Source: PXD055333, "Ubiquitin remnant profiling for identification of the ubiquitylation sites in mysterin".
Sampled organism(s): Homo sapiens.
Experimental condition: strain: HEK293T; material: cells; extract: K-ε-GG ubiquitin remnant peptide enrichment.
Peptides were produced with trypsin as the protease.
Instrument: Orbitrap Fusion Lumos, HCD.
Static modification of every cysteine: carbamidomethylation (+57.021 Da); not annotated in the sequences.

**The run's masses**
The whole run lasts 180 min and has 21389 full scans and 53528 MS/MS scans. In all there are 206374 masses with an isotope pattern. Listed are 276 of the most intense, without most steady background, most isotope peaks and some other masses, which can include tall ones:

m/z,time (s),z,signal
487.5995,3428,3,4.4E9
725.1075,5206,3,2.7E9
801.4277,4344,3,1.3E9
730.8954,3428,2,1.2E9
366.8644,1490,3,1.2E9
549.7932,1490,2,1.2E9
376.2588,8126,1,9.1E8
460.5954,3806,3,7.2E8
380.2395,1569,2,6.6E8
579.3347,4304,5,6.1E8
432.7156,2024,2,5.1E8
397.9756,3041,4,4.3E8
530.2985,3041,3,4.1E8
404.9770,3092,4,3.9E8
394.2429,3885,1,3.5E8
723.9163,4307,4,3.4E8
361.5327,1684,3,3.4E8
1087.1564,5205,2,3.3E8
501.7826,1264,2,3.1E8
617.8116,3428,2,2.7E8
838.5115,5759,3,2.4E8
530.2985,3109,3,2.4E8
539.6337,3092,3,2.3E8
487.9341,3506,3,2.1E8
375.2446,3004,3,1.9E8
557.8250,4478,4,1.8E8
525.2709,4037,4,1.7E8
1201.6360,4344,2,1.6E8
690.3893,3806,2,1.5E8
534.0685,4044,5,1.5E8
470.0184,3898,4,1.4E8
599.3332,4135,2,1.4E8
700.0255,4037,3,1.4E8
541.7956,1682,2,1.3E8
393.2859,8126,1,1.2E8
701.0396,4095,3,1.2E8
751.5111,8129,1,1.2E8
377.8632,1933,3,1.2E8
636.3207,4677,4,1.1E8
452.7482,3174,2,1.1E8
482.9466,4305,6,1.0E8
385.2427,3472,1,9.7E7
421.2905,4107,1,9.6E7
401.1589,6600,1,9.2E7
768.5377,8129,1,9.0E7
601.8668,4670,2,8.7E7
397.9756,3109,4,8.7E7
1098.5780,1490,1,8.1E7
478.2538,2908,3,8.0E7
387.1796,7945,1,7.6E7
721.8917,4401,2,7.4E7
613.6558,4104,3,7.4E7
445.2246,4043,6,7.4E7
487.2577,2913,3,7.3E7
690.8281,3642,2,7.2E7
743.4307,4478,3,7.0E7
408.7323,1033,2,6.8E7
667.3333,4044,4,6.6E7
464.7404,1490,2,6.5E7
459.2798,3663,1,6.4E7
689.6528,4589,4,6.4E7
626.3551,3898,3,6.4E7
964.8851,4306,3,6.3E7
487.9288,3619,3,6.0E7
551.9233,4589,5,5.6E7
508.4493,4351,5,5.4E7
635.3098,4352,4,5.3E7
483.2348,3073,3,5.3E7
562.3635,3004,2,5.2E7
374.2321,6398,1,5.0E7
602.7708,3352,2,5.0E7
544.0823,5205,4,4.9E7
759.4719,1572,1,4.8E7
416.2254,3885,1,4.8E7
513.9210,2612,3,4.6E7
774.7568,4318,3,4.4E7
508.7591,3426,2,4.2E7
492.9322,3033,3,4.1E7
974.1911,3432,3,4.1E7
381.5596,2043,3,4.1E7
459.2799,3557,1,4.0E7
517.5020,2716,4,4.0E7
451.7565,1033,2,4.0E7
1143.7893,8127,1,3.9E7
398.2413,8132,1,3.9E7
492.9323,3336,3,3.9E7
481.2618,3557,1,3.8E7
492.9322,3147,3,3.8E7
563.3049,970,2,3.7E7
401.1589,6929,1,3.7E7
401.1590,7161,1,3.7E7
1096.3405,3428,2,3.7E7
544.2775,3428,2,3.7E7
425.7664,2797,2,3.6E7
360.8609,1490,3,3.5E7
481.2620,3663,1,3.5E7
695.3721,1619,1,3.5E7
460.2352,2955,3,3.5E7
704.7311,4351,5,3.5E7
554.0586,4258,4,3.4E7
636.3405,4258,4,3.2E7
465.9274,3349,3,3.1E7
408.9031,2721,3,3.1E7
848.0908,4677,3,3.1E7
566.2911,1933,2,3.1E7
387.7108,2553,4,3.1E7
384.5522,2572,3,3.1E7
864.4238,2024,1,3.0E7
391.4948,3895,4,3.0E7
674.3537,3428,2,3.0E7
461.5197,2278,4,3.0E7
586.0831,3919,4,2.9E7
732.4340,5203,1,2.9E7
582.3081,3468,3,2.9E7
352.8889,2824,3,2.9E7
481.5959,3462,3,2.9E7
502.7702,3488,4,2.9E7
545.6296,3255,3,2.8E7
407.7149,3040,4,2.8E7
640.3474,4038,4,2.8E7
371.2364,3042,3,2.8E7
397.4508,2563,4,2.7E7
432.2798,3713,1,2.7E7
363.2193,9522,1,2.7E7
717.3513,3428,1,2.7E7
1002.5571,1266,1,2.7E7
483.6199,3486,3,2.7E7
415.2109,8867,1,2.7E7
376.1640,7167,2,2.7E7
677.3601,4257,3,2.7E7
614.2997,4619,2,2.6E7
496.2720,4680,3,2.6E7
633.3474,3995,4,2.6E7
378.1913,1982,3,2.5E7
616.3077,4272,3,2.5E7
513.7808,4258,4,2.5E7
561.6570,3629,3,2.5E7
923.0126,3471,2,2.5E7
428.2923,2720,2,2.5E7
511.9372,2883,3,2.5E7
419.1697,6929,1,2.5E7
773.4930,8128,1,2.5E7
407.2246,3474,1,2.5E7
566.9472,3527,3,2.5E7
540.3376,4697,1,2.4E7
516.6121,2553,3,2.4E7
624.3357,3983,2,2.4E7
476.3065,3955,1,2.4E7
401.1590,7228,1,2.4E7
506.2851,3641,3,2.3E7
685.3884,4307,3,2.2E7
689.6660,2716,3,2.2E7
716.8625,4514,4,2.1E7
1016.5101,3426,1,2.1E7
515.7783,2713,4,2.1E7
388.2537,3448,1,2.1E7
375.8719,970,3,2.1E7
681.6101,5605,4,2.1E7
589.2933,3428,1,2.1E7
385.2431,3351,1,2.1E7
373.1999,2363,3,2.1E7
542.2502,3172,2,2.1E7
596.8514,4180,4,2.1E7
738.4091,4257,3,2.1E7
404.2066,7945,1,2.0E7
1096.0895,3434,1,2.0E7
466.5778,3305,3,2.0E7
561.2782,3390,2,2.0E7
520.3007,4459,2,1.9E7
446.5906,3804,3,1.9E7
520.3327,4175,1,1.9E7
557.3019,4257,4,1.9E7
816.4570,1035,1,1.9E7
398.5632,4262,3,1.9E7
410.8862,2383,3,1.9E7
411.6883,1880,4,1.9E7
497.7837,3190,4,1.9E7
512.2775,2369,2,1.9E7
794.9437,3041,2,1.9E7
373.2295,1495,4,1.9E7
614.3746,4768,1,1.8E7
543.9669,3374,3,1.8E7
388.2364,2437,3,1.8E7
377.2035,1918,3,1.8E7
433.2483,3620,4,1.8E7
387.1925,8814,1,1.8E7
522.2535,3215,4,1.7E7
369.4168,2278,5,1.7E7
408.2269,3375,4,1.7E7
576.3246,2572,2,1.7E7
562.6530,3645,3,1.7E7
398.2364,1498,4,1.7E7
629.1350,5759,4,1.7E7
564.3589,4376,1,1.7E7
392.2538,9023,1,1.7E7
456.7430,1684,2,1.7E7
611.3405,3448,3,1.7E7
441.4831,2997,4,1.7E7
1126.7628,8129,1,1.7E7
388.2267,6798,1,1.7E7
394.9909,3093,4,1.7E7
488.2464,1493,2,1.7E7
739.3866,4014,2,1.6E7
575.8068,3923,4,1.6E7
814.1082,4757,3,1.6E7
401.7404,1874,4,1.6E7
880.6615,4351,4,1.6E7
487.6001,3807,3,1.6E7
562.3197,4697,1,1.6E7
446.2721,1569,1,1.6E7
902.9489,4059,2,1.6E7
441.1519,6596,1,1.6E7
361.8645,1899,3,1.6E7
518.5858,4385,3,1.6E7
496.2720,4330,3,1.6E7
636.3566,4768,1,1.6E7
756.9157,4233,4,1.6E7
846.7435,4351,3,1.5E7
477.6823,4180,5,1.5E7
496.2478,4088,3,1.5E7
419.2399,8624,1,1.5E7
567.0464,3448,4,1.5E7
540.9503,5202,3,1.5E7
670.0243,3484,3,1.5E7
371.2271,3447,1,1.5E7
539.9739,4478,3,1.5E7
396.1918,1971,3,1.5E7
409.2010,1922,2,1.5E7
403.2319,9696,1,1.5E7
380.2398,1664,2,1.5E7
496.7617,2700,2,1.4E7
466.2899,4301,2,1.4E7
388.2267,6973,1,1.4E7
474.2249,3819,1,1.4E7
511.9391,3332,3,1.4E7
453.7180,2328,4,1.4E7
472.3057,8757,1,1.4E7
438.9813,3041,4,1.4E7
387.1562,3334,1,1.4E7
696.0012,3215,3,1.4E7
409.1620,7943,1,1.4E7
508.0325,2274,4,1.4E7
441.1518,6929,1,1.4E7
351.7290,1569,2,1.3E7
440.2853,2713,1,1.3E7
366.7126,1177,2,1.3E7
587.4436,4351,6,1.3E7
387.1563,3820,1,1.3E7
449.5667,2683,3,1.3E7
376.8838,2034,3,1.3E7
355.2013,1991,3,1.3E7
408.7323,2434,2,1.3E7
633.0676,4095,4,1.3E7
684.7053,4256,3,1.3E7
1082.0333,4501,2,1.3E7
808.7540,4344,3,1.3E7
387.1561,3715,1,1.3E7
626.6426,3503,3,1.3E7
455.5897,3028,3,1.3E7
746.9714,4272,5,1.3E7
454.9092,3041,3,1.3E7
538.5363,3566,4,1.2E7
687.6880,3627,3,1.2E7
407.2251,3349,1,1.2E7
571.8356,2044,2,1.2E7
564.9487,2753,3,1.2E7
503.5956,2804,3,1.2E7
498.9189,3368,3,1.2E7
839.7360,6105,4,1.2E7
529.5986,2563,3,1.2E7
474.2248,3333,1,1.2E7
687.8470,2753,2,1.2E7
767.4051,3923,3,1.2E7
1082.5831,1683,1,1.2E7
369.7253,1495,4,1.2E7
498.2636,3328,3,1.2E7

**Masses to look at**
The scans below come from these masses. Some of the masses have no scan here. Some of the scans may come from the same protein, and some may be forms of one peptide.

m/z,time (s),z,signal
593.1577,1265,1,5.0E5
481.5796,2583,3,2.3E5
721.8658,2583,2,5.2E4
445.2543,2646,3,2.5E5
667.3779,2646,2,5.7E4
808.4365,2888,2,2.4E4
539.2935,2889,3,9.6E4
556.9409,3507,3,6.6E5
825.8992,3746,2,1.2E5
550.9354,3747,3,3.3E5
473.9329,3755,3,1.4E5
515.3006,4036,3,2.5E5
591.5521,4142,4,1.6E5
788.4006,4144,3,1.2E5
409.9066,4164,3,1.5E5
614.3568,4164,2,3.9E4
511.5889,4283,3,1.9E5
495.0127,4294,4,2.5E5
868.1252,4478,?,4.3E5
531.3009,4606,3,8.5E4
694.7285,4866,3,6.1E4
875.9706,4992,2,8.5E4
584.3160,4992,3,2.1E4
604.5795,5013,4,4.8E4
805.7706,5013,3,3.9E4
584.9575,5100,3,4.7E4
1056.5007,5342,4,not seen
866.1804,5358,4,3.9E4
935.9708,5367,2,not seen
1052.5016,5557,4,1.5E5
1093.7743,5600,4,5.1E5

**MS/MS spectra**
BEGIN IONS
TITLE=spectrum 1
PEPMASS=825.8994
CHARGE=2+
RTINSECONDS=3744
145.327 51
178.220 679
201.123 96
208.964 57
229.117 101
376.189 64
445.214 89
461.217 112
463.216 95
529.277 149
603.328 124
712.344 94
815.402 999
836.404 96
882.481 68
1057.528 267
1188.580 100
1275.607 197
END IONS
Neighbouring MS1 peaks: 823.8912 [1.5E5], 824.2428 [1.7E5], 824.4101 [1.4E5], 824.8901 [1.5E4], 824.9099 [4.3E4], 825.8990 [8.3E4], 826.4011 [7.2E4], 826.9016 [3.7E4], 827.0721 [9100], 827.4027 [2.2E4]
Leading candidate: DLFSMK(+114.04)PDQSNVR
Assignment confidence: 99%
From: Solute carrier family 12 member 7 (SLC12A7, Q9Y666)
Peak labels: [(201.123, "a2"), (229.117, "b2"), (376.189, "b3"), (445.214, "b4-H2O"), (461.217, "int. SMK(+114.04)"), (463.216, "b4"), (529.277, "y8++"), (603.328, "y5"), (815.402, "y7"), (836.404, "b6"), (1057.528, "y8"), (1188.580, "y9"), (1275.607, "y10")]

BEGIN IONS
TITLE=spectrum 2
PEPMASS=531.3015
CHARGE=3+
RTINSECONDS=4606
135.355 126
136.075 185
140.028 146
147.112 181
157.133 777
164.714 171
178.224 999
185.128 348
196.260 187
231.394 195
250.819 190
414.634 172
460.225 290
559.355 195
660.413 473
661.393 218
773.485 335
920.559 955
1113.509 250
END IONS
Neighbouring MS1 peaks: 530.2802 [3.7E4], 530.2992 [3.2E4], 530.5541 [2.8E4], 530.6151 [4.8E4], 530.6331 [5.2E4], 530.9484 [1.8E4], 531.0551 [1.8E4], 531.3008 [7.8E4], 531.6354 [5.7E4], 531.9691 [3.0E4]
Leading candidate: AIMDAGIFITK(+114.04)AVK
Assignment confidence: 90%
From: Phosphatidylinositol-3,5-bisphosphate 3-phosphatase MTMR8 (MTMR8, Q96EF0)
Peak labels: [(147.112, "y1"), (157.133, "a2"), (185.128, "b2"), (559.355, "y4"), (773.485, "y6"), (920.559, "y7")]

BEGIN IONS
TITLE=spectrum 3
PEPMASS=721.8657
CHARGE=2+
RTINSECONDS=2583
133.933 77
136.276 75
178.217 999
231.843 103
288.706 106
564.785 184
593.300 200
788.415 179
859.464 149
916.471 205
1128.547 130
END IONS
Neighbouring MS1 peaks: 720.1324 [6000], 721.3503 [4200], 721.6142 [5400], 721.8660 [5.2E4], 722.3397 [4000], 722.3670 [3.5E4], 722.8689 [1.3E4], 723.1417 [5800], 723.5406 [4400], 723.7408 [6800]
Leading candidate: LGSGPDGAEEIK(+114.04)R
Assignment confidence: 90%
From: Ribosomal protein S6 kinase alpha-1 (RPS6KA1, Q15418)
Peak labels: [(564.785, "y9++"), (593.300, "y10++"), (788.415, "y5"), (859.464, "y6"), (916.471, "y7"), (1128.547, "y9")]

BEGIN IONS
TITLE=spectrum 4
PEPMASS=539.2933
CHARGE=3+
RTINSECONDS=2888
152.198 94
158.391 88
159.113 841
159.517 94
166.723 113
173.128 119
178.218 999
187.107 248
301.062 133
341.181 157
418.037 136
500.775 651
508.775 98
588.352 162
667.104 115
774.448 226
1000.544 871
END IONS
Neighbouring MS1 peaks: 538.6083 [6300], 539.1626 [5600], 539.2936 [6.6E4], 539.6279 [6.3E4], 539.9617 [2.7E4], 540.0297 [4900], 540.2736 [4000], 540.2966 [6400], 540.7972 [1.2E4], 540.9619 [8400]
Leading candidate: SVSLTGAPESVQK(+114.04)AK
Assignment confidence: 85%
From: Far upstream element-binding protein 2 (KHSRP, Q92945)
Peak labels: [(159.113, "a2"), (187.107, "b2"), (500.775, "y8++"), (588.352, "y4"), (774.448, "y6"), (1000.544, "y8")]

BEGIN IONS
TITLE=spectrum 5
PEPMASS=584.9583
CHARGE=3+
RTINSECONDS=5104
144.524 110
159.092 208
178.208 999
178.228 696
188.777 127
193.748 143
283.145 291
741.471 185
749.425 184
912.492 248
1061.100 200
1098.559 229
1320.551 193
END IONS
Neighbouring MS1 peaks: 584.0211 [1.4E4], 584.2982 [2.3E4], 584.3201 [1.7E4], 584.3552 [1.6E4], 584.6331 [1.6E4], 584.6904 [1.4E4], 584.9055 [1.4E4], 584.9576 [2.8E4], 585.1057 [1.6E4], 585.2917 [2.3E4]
Leading candidate: YFGGMVWYFVNNKK
Assignment confidence: 60%
From: Small ribosomal subunit protein mS22 (MRPS22, P82650), if the peptide is right
Peak labels: [(159.092, "imm W"), (283.145, "a2"), (749.425, "y6"), (912.492, "y7"), (1098.559, "y8")]

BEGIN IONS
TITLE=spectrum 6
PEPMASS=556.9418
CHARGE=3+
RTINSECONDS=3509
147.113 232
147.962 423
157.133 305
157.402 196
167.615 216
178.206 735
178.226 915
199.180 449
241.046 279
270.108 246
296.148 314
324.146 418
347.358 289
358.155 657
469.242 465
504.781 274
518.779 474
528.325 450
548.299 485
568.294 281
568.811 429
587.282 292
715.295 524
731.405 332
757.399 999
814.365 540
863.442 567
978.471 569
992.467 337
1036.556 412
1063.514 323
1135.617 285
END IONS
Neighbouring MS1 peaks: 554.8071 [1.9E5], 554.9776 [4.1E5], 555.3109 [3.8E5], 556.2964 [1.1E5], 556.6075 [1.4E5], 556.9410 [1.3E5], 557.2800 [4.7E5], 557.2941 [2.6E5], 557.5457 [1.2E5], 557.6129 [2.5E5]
Leading candidate: unidentified

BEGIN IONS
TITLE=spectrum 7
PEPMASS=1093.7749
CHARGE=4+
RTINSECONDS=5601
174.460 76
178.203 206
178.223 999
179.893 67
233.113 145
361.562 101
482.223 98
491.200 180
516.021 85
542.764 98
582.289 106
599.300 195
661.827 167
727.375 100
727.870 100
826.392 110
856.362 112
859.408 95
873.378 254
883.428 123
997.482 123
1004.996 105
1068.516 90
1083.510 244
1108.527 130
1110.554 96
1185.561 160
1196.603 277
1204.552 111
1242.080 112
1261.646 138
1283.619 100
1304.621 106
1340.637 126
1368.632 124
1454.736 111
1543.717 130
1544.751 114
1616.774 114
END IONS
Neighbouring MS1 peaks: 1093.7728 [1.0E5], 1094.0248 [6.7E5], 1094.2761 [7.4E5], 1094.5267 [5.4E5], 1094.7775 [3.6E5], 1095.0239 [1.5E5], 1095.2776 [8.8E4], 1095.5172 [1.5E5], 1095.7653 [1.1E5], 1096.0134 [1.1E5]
Leading candidate: unassigned

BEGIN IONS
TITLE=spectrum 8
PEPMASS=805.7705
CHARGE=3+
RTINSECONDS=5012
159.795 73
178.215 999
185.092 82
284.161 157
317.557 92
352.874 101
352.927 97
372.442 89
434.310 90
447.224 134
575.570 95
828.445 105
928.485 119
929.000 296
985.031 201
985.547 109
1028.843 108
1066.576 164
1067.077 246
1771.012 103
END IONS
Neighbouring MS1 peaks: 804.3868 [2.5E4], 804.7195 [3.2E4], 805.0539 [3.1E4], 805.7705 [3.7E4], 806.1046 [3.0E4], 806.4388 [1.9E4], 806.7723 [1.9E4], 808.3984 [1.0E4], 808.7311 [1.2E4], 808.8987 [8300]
Leading candidate: SPVYLTVLK(+114.04)HGDGTTLDIMLK
Assignment confidence: 80%
Other candidates: SPVYLTVLKHGDGTTLDIMLK(+114.04) 5%
The site of the modification is ambiguous.
From: Puromycin-sensitive aminopeptidase (NPEPPS, P55786)
Peak labels under the best match: [(185.092, "b2"), (284.161, "b3"), (447.224, "b4"), (828.445, "y14++"), (985.031, "y17++"), (1066.576, "y18++"), (1067.077, "y18++ 13C")]

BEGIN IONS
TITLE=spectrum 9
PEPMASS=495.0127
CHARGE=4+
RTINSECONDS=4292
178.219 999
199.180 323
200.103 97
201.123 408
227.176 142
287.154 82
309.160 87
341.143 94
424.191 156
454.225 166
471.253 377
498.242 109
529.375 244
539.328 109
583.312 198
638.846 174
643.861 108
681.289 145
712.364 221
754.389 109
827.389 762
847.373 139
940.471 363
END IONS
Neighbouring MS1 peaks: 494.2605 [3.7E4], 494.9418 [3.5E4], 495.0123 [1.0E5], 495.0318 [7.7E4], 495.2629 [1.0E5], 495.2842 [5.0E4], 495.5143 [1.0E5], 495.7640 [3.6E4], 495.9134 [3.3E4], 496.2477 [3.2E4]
Leading candidate: DLK(+114.04)PENILLDEEGHIK
Assignment confidence: 90%
From: Ribosomal protein S6 kinase alpha-1 (RPS6KA1, Q15418) (or a close relative)
Peak labels: [(199.180, "int. IL-CO"), (201.123, "a2"), (227.176, "int. IL"), (341.143, "int. PEN"), (454.225, "b3-NH3"), (471.253, "b3"), (583.312, "y5"), (712.364, "y6"), (827.389, "y7"), (940.471, "y8")]

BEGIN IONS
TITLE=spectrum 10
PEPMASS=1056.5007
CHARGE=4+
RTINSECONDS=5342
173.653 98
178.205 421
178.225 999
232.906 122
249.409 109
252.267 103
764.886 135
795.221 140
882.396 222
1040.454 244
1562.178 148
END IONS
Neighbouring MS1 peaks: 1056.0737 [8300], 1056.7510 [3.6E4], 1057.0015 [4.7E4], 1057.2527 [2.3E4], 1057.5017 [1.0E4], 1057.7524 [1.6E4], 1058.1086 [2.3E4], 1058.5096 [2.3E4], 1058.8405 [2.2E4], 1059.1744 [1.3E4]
Leading candidate: ALEM(+15.99)SLAETK(+114.04)PQVPSCQEEEDLALAQALSASEAEYQR
Assignment confidence: 60%
From: AN1-type zinc finger protein 2B (ZFAND2B, Q8WV99), if the peptide is right
Peak labels: [(764.886, "b13++"), (882.396, "y7"), (1040.454, "y9")]

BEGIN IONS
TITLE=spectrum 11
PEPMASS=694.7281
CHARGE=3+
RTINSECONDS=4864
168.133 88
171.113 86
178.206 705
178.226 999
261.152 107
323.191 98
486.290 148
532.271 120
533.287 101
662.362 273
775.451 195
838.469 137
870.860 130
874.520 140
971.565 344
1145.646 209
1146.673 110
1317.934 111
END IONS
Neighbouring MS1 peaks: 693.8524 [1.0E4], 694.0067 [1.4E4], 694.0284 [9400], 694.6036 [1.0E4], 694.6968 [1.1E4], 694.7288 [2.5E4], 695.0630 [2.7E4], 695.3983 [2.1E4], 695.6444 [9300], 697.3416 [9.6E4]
Leading candidate: K(+114.04)GLPLGSAVSSPVLFSPVGR
Assignment confidence: 90%
From: Nuclear pore complex protein Nup133 (NUP133, Q8WUM0)
Peak labels: [(486.290, "y9++"), (662.362, "y6"), (775.451, "y7"), (838.469, "b8"), (874.520, "y8"), (971.565, "y9"), (1145.646, "y11")]

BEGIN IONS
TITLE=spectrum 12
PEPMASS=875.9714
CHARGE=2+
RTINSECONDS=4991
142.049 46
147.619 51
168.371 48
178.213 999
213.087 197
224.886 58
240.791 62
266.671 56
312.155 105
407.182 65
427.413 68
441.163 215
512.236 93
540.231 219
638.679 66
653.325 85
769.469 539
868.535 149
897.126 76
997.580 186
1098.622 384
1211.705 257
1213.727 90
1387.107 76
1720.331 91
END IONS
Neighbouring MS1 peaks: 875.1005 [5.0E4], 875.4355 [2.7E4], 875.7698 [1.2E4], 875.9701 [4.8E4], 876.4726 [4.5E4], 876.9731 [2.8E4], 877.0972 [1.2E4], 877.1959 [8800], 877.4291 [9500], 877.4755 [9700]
Leading candidate: (+42.01)-ADPDVLTEVPAALK(+114.04)R
Assignment confidence: 90%
From: General transcription factor IIE subunit 1 (GTF2E1, P29083)
Peak labels: [(213.087, "int. DP"), (312.155, "int. PDV"), (441.163, "b4"), (512.236, "a5"), (540.231, "b5"), (769.469, "y6"), (868.535, "y7"), (997.580, "y8"), (1098.622, "y9"), (1211.705, "y10")]

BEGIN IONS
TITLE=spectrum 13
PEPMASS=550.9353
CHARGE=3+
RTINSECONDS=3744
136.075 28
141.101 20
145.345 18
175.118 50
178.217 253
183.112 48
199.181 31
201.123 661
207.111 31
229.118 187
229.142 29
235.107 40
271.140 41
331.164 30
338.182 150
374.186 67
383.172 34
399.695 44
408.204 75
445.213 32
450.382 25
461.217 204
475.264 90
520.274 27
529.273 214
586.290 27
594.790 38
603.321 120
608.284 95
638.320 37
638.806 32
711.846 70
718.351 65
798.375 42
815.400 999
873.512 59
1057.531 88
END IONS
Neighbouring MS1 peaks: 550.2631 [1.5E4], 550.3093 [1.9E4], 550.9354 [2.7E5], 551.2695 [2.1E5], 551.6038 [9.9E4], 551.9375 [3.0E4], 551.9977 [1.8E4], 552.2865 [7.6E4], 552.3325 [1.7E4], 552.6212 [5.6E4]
Same neutral mass as scan 1, at another charge and at about the same time. The peaks in common include that scan's b2, y5, y7, y8 and y8++.
Leading candidate: DLFSMK(+114.04)PDQSNVR
Assignment confidence: 99%
From: Solute carrier family 12 member 7 (SLC12A7, Q9Y666)
Peak labels: [(175.118, "y1"), (201.123, "a2"), (207.111, "int. FS-CO"), (229.118, "b2"), (235.107, "int. FS"), (374.186, "int. MK(+114.04)"), (399.695, "y7-NH3++"), (408.204, "y7++"), (445.213, "b4-H2O"), (461.217, "int. SMK(+114.04)"), (475.264, "y4"), (520.274, "y8-H2O++"), (529.273, "y8++"), (586.290, "y5-NH3"), (594.790, "y9++"), (603.321, "y5"), (608.284, "int. FSMK(+114.04)"), (638.320, "y10++"), (711.846, "y11++"), (718.351, "y6"), (798.375, "y7-NH3"), (815.400, "y7"), (1057.531, "y8")]

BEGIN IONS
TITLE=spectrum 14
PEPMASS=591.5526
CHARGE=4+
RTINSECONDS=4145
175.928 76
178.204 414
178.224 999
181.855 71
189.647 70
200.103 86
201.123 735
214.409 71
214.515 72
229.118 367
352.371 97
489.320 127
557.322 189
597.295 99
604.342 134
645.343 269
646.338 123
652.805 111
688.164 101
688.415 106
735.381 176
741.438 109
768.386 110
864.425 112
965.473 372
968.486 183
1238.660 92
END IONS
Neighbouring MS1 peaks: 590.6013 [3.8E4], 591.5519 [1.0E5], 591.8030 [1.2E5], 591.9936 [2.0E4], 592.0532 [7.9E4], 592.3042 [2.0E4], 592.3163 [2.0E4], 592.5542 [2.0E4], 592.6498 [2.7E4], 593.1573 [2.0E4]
Leading candidate: DLAQGTK(+114.04)TLQEVTEMDSVKR
Assignment confidence: 90%
From: Epiplakin (EPPK1, P58107)
Peak labels: [(200.103, "int. AQ"), (201.123, "a2"), (229.118, "b2"), (489.320, "y4"), (597.295, "y10++"), (604.342, "y5"), (652.805, "y11-NH3++"), (735.381, "y6"), (768.386, "y13++"), (864.425, "y7"), (965.473, "y8"), (968.486, "y16++")]

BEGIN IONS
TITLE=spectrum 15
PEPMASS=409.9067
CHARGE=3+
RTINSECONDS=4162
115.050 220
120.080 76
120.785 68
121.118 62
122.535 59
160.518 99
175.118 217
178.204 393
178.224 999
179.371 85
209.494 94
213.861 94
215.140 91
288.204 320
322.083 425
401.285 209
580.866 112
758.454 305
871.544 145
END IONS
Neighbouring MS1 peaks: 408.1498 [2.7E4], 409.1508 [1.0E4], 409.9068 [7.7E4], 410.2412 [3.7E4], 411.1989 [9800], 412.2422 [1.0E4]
Leading candidate: GGELLDK(+114.04)ILR
Assignment confidence: 99%
From: Ribosomal protein S6 kinase alpha-1 (RPS6KA1, Q15418) (or a close relative)
Peak labels: [(115.050, "b2"), (175.118, "y1"), (288.204, "y2"), (401.285, "y3"), (758.454, "y5"), (871.544, "y6")]

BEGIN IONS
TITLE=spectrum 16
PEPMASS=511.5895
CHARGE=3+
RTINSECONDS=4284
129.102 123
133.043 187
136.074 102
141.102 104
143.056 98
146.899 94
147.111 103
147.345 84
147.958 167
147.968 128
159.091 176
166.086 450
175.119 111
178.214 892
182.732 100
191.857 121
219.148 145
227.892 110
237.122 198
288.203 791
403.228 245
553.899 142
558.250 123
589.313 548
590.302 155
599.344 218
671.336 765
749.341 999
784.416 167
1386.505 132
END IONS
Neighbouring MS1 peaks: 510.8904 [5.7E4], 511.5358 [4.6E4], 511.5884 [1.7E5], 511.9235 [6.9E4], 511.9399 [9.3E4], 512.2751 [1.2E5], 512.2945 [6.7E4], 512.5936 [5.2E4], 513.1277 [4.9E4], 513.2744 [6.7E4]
Leading candidate: K(+114.04)DAELLCWDLR
Assignment confidence: 99%
From: Telomerase Cajal body protein 1 (WRAP53, Q9BUR4)
Peak labels: [(133.043, "imm C(cam)"), (159.091, "imm W"), (175.119, "y1"), (288.203, "y2"), (403.228, "y3"), (558.250, "b4"), (589.313, "y4"), (671.336, "b5"), (749.341, "y5"), (784.416, "b6")]

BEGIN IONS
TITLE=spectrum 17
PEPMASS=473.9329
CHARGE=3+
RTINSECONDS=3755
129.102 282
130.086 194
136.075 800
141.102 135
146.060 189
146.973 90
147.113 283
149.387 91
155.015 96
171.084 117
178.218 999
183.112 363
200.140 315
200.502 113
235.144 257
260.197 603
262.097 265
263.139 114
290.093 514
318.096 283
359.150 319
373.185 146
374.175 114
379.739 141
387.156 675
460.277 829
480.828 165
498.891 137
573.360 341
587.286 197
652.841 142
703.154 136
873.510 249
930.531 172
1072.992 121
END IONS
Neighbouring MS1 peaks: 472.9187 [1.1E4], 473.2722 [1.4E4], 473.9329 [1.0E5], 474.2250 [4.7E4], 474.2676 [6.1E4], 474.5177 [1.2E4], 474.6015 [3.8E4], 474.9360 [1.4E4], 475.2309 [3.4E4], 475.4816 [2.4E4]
Leading candidate: no reliable match

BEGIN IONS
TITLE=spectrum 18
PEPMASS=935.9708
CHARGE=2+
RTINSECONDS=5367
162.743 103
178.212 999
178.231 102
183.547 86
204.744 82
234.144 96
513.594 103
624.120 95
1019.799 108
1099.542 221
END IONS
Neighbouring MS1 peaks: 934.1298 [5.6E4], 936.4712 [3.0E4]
Leading candidate: EITWK(+114.04)DFVNNYLSK
Assignment confidence: 60%
From: Mitochondrial inner membrane m-AAA protease component AFG3L2 (AFG3L2, Q9Y4W6), if the peptide is right
Peak labels: [(234.144, "y2"), (1099.542, "y9")]

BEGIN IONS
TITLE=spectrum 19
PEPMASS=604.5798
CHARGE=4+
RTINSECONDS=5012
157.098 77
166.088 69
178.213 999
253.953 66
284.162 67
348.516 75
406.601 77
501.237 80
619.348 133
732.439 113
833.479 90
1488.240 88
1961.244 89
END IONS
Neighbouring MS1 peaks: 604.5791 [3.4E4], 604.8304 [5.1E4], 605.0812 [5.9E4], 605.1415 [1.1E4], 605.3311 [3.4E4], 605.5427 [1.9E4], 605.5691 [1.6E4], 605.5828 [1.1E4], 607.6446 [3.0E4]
Leading candidate: SPVYLTVLK(+114.04)HGDGTTLDIMLK
Assignment confidence: 60%
From: Puromycin-sensitive aminopeptidase (NPEPPS, P55786), if the peptide is right
Peak labels: [(157.098, "a2"), (284.162, "b3"), (619.348, "y5"), (732.439, "y6"), (833.479, "y7")]

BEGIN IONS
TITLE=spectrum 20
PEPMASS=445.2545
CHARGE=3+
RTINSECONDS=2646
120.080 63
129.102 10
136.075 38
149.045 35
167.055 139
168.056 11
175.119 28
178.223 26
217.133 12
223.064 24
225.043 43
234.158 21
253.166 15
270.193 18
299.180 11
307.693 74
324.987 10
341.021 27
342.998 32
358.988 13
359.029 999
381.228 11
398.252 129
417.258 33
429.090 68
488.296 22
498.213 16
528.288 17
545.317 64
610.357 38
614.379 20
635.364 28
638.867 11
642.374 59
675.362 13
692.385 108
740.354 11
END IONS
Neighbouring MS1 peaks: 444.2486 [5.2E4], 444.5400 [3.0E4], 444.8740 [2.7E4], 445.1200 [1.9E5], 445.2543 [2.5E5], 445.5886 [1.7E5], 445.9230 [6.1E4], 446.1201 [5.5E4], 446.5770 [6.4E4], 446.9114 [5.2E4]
Leading candidate: LRQPFFQK(+114.04)R
Assignment confidence: 99%
From: Protein SET (SET, Q01105) (or a close relative)
Peak labels: [(120.080, "imm F"), (175.119, "y1"), (253.166, "b2-NH3"), (270.193, "b2"), (381.228, "b3-NH3"), (398.252, "b3"), (417.258, "y2"), (528.288, "y3-NH3"), (545.317, "y3"), (614.379, "a5"), (642.374, "b5"), (675.362, "y4-NH3"), (692.385, "y4")]

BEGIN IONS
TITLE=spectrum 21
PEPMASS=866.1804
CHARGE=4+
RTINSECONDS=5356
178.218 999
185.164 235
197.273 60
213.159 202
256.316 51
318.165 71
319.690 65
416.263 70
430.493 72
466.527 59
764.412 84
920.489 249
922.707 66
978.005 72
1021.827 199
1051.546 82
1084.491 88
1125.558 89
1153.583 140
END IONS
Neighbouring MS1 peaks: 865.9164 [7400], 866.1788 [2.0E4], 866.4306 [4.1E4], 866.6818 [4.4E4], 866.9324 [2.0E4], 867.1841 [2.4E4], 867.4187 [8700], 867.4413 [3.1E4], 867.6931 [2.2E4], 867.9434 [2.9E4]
Leading candidate: VLADPSDDTK(+114.04)GFFDPNTHENLTYLQLLQR
Assignment confidence: 90%
From: Epiplakin (EPPK1, P58107)
Peak labels: [(185.164, "a2"), (213.159, "b2"), (416.263, "y3"), (764.412, "y12++"), (920.489, "y15++"), (978.005, "y16++"), (1021.827, "y25+++"), (1051.546, "y17++"), (1153.583, "y19++")]

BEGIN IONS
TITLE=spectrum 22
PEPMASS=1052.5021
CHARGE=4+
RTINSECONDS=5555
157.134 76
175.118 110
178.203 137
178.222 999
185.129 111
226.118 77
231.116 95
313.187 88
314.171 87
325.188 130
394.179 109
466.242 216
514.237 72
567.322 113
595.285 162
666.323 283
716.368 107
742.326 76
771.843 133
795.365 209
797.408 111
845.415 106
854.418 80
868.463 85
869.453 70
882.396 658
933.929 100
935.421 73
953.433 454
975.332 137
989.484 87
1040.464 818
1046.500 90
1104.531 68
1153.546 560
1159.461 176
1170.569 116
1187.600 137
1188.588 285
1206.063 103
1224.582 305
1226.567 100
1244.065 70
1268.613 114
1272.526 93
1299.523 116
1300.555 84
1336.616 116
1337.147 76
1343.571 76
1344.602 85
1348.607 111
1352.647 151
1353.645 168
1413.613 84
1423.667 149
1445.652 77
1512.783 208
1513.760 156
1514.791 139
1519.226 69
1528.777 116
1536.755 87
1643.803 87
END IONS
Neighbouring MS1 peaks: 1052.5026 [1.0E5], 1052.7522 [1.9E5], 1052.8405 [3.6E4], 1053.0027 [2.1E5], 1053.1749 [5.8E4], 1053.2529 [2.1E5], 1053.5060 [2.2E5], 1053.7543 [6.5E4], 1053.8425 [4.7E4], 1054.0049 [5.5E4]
Leading candidate: ALEMSLAETK(+114.04)PQVPSCQEEEDLALAQALSASEAEYQR
Assignment confidence: 99%
From: AN1-type zinc finger protein 2B (ZFAND2B, Q8WV99)
Peak labels: [(157.134, "a2"), (175.118, "y1"), (185.129, "b2"), (226.118, "int. PQ"), (313.187, "int. LAQ"), (314.171, "b3"), (325.188, "int. PQV"), (466.242, "y3"), (514.237, "b5-H2O"), (567.322, "int. K(+114.04)PQV"), (595.285, "y4"), (666.323, "y5"), (716.368, "b7"), (795.365, "y6"), (845.415, "b8"), (882.396, "y7"), (935.421, "y8-H2O"), (953.433, "y8"), (1040.464, "y9"), (1153.546, "y10"), (1170.569, "b10-H2O"), (1188.588, "b10"), (1224.582, "y11"), (1244.065, "b21++"), (1268.613, "b11-NH3"), (1352.647, "y12"), (1353.645, "y12 13C"), (1423.667, "y13"), (1512.783, "b13"), (1519.226, "b27-NH3++"), (1536.755, "y14")]

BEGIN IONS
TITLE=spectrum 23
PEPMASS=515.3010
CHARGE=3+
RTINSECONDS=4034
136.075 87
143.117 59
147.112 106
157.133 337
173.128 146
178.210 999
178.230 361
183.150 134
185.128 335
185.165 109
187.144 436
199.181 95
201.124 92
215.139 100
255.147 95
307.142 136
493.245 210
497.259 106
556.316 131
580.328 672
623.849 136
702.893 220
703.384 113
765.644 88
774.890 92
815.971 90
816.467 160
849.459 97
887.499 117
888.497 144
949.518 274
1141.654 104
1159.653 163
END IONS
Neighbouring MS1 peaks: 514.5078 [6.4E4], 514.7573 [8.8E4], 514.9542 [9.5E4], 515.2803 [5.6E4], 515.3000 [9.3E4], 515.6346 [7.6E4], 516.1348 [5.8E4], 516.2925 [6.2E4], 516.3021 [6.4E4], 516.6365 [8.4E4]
Leading candidate: IALSPITK(+114.04)LSVCK
Assignment confidence: 99%
From: Nuclear pore complex protein Nup133 (NUP133, Q8WUM0)
Peak labels: [(147.112, "y1"), (157.133, "a2"), (185.128, "b2"), (307.142, "y2"), (493.245, "y4"), (580.328, "y9++"), (623.849, "y10++"), (949.518, "y7"), (1141.654, "y9-H2O"), (1159.653, "y9")]

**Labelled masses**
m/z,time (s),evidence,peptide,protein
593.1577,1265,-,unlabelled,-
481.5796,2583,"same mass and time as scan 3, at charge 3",LGSGPDGAEEIK(+114.04)R,RPS6KA1
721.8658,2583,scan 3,LGSGPDGAEEIK(+114.04)R,RPS6KA1
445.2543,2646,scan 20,LRQPFFQK(+114.04)R,SET (or a close relative)
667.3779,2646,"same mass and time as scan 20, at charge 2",LRQPFFQK(+114.04)R,SET (or a close relative)
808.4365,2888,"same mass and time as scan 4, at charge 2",SVSLTGAPESVQK(+114.04)AK,KHSRP
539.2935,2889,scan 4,SVSLTGAPESVQK(+114.04)AK,KHSRP
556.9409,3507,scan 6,unlabelled,-
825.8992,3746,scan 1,DLFSMK(+114.04)PDQSNVR,SLC12A7
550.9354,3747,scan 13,DLFSMK(+114.04)PDQSNVR,SLC12A7
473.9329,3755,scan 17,unlabelled,-
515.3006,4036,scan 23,IALSPITK(+114.04)LSVCK,NUP133
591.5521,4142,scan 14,DLAQGTK(+114.04)TLQEVTEMDSVKR,EPPK1
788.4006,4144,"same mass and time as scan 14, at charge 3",DLAQGTK(+114.04)TLQEVTEMDSVKR,EPPK1
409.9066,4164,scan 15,GGELLDK(+114.04)ILR,RPS6KA1 (or a close relative)
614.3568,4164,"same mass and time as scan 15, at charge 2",GGELLDK(+114.04)ILR,RPS6KA1 (or a close relative)
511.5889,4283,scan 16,K(+114.04)DAELLCWDLR,WRAP53
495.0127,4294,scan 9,DLK(+114.04)PENILLDEEGHIK,RPS6KA1 (or a close relative)
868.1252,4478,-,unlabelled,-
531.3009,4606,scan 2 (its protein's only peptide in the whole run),AIMDAGIFITK(+114.04)AVK,MTMR8 (rests on one peptide)
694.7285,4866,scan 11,K(+114.04)GLPLGSAVSSPVLFSPVGR,NUP133
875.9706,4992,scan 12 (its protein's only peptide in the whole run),(+42.01)-ADPDVLTEVPAALK(+114.04)R,GTF2E1 (rests on one peptide)
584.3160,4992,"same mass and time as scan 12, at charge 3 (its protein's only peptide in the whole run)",(+42.01)-ADPDVLTEVPAALK(+114.04)R,GTF2E1 (rests on one peptide)
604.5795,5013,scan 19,SPVYLTVLK(+114.04)HGDGTTLDIMLK (uncertain),"NPEPPS, if the peptide is right"
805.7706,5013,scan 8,SPVYLTVLK(+114.04)HGDGTTLDIMLK (site uncertain),NPEPPS
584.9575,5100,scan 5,YFGGMVWYFVNNKK (uncertain),"MRPS22, if the peptide is right"
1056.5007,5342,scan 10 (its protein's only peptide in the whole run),ALEM(+15.99)SLAETK(+114.04)PQVPSCQEEEDLALAQALSASEAEYQR (uncertain),"ZFAND2B, if the peptide is right (rests on one peptide)"
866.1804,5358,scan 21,VLADPSDDTK(+114.04)GFFDPNTHENLTYLQLLQR,EPPK1
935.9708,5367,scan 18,EITWK(+114.04)DFVNNYLSK (uncertain),"AFG3L2, if the peptide is right"
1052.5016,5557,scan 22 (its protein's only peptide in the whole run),ALEMSLAETK(+114.04)PQVPSCQEEEDLALAQALSASEAEYQR,ZFAND2B (rests on one peptide)
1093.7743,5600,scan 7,unlabelled,-

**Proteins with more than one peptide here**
- Scans 3, 9 and 15: 3 peptides of Ribosomal protein S6 kinase alpha-1 (RPS6KA1, Q15418). These scans cover residues 187-202, 305-317 and 494-503 of its 735 residues. 2 of the peptides could also come from a close relative.
- Scans 11 and 23: 2 peptides of Nuclear pore complex protein Nup133 (NUP133, Q8WUM0). These scans cover residues 35-54 and 128-140 of its 1156 residues.
- Scans 14 and 21: 2 peptides of Epiplakin (EPPK1, P58107). These scans cover residues 2735-2754 and 5043-5071 of its 5088 residues.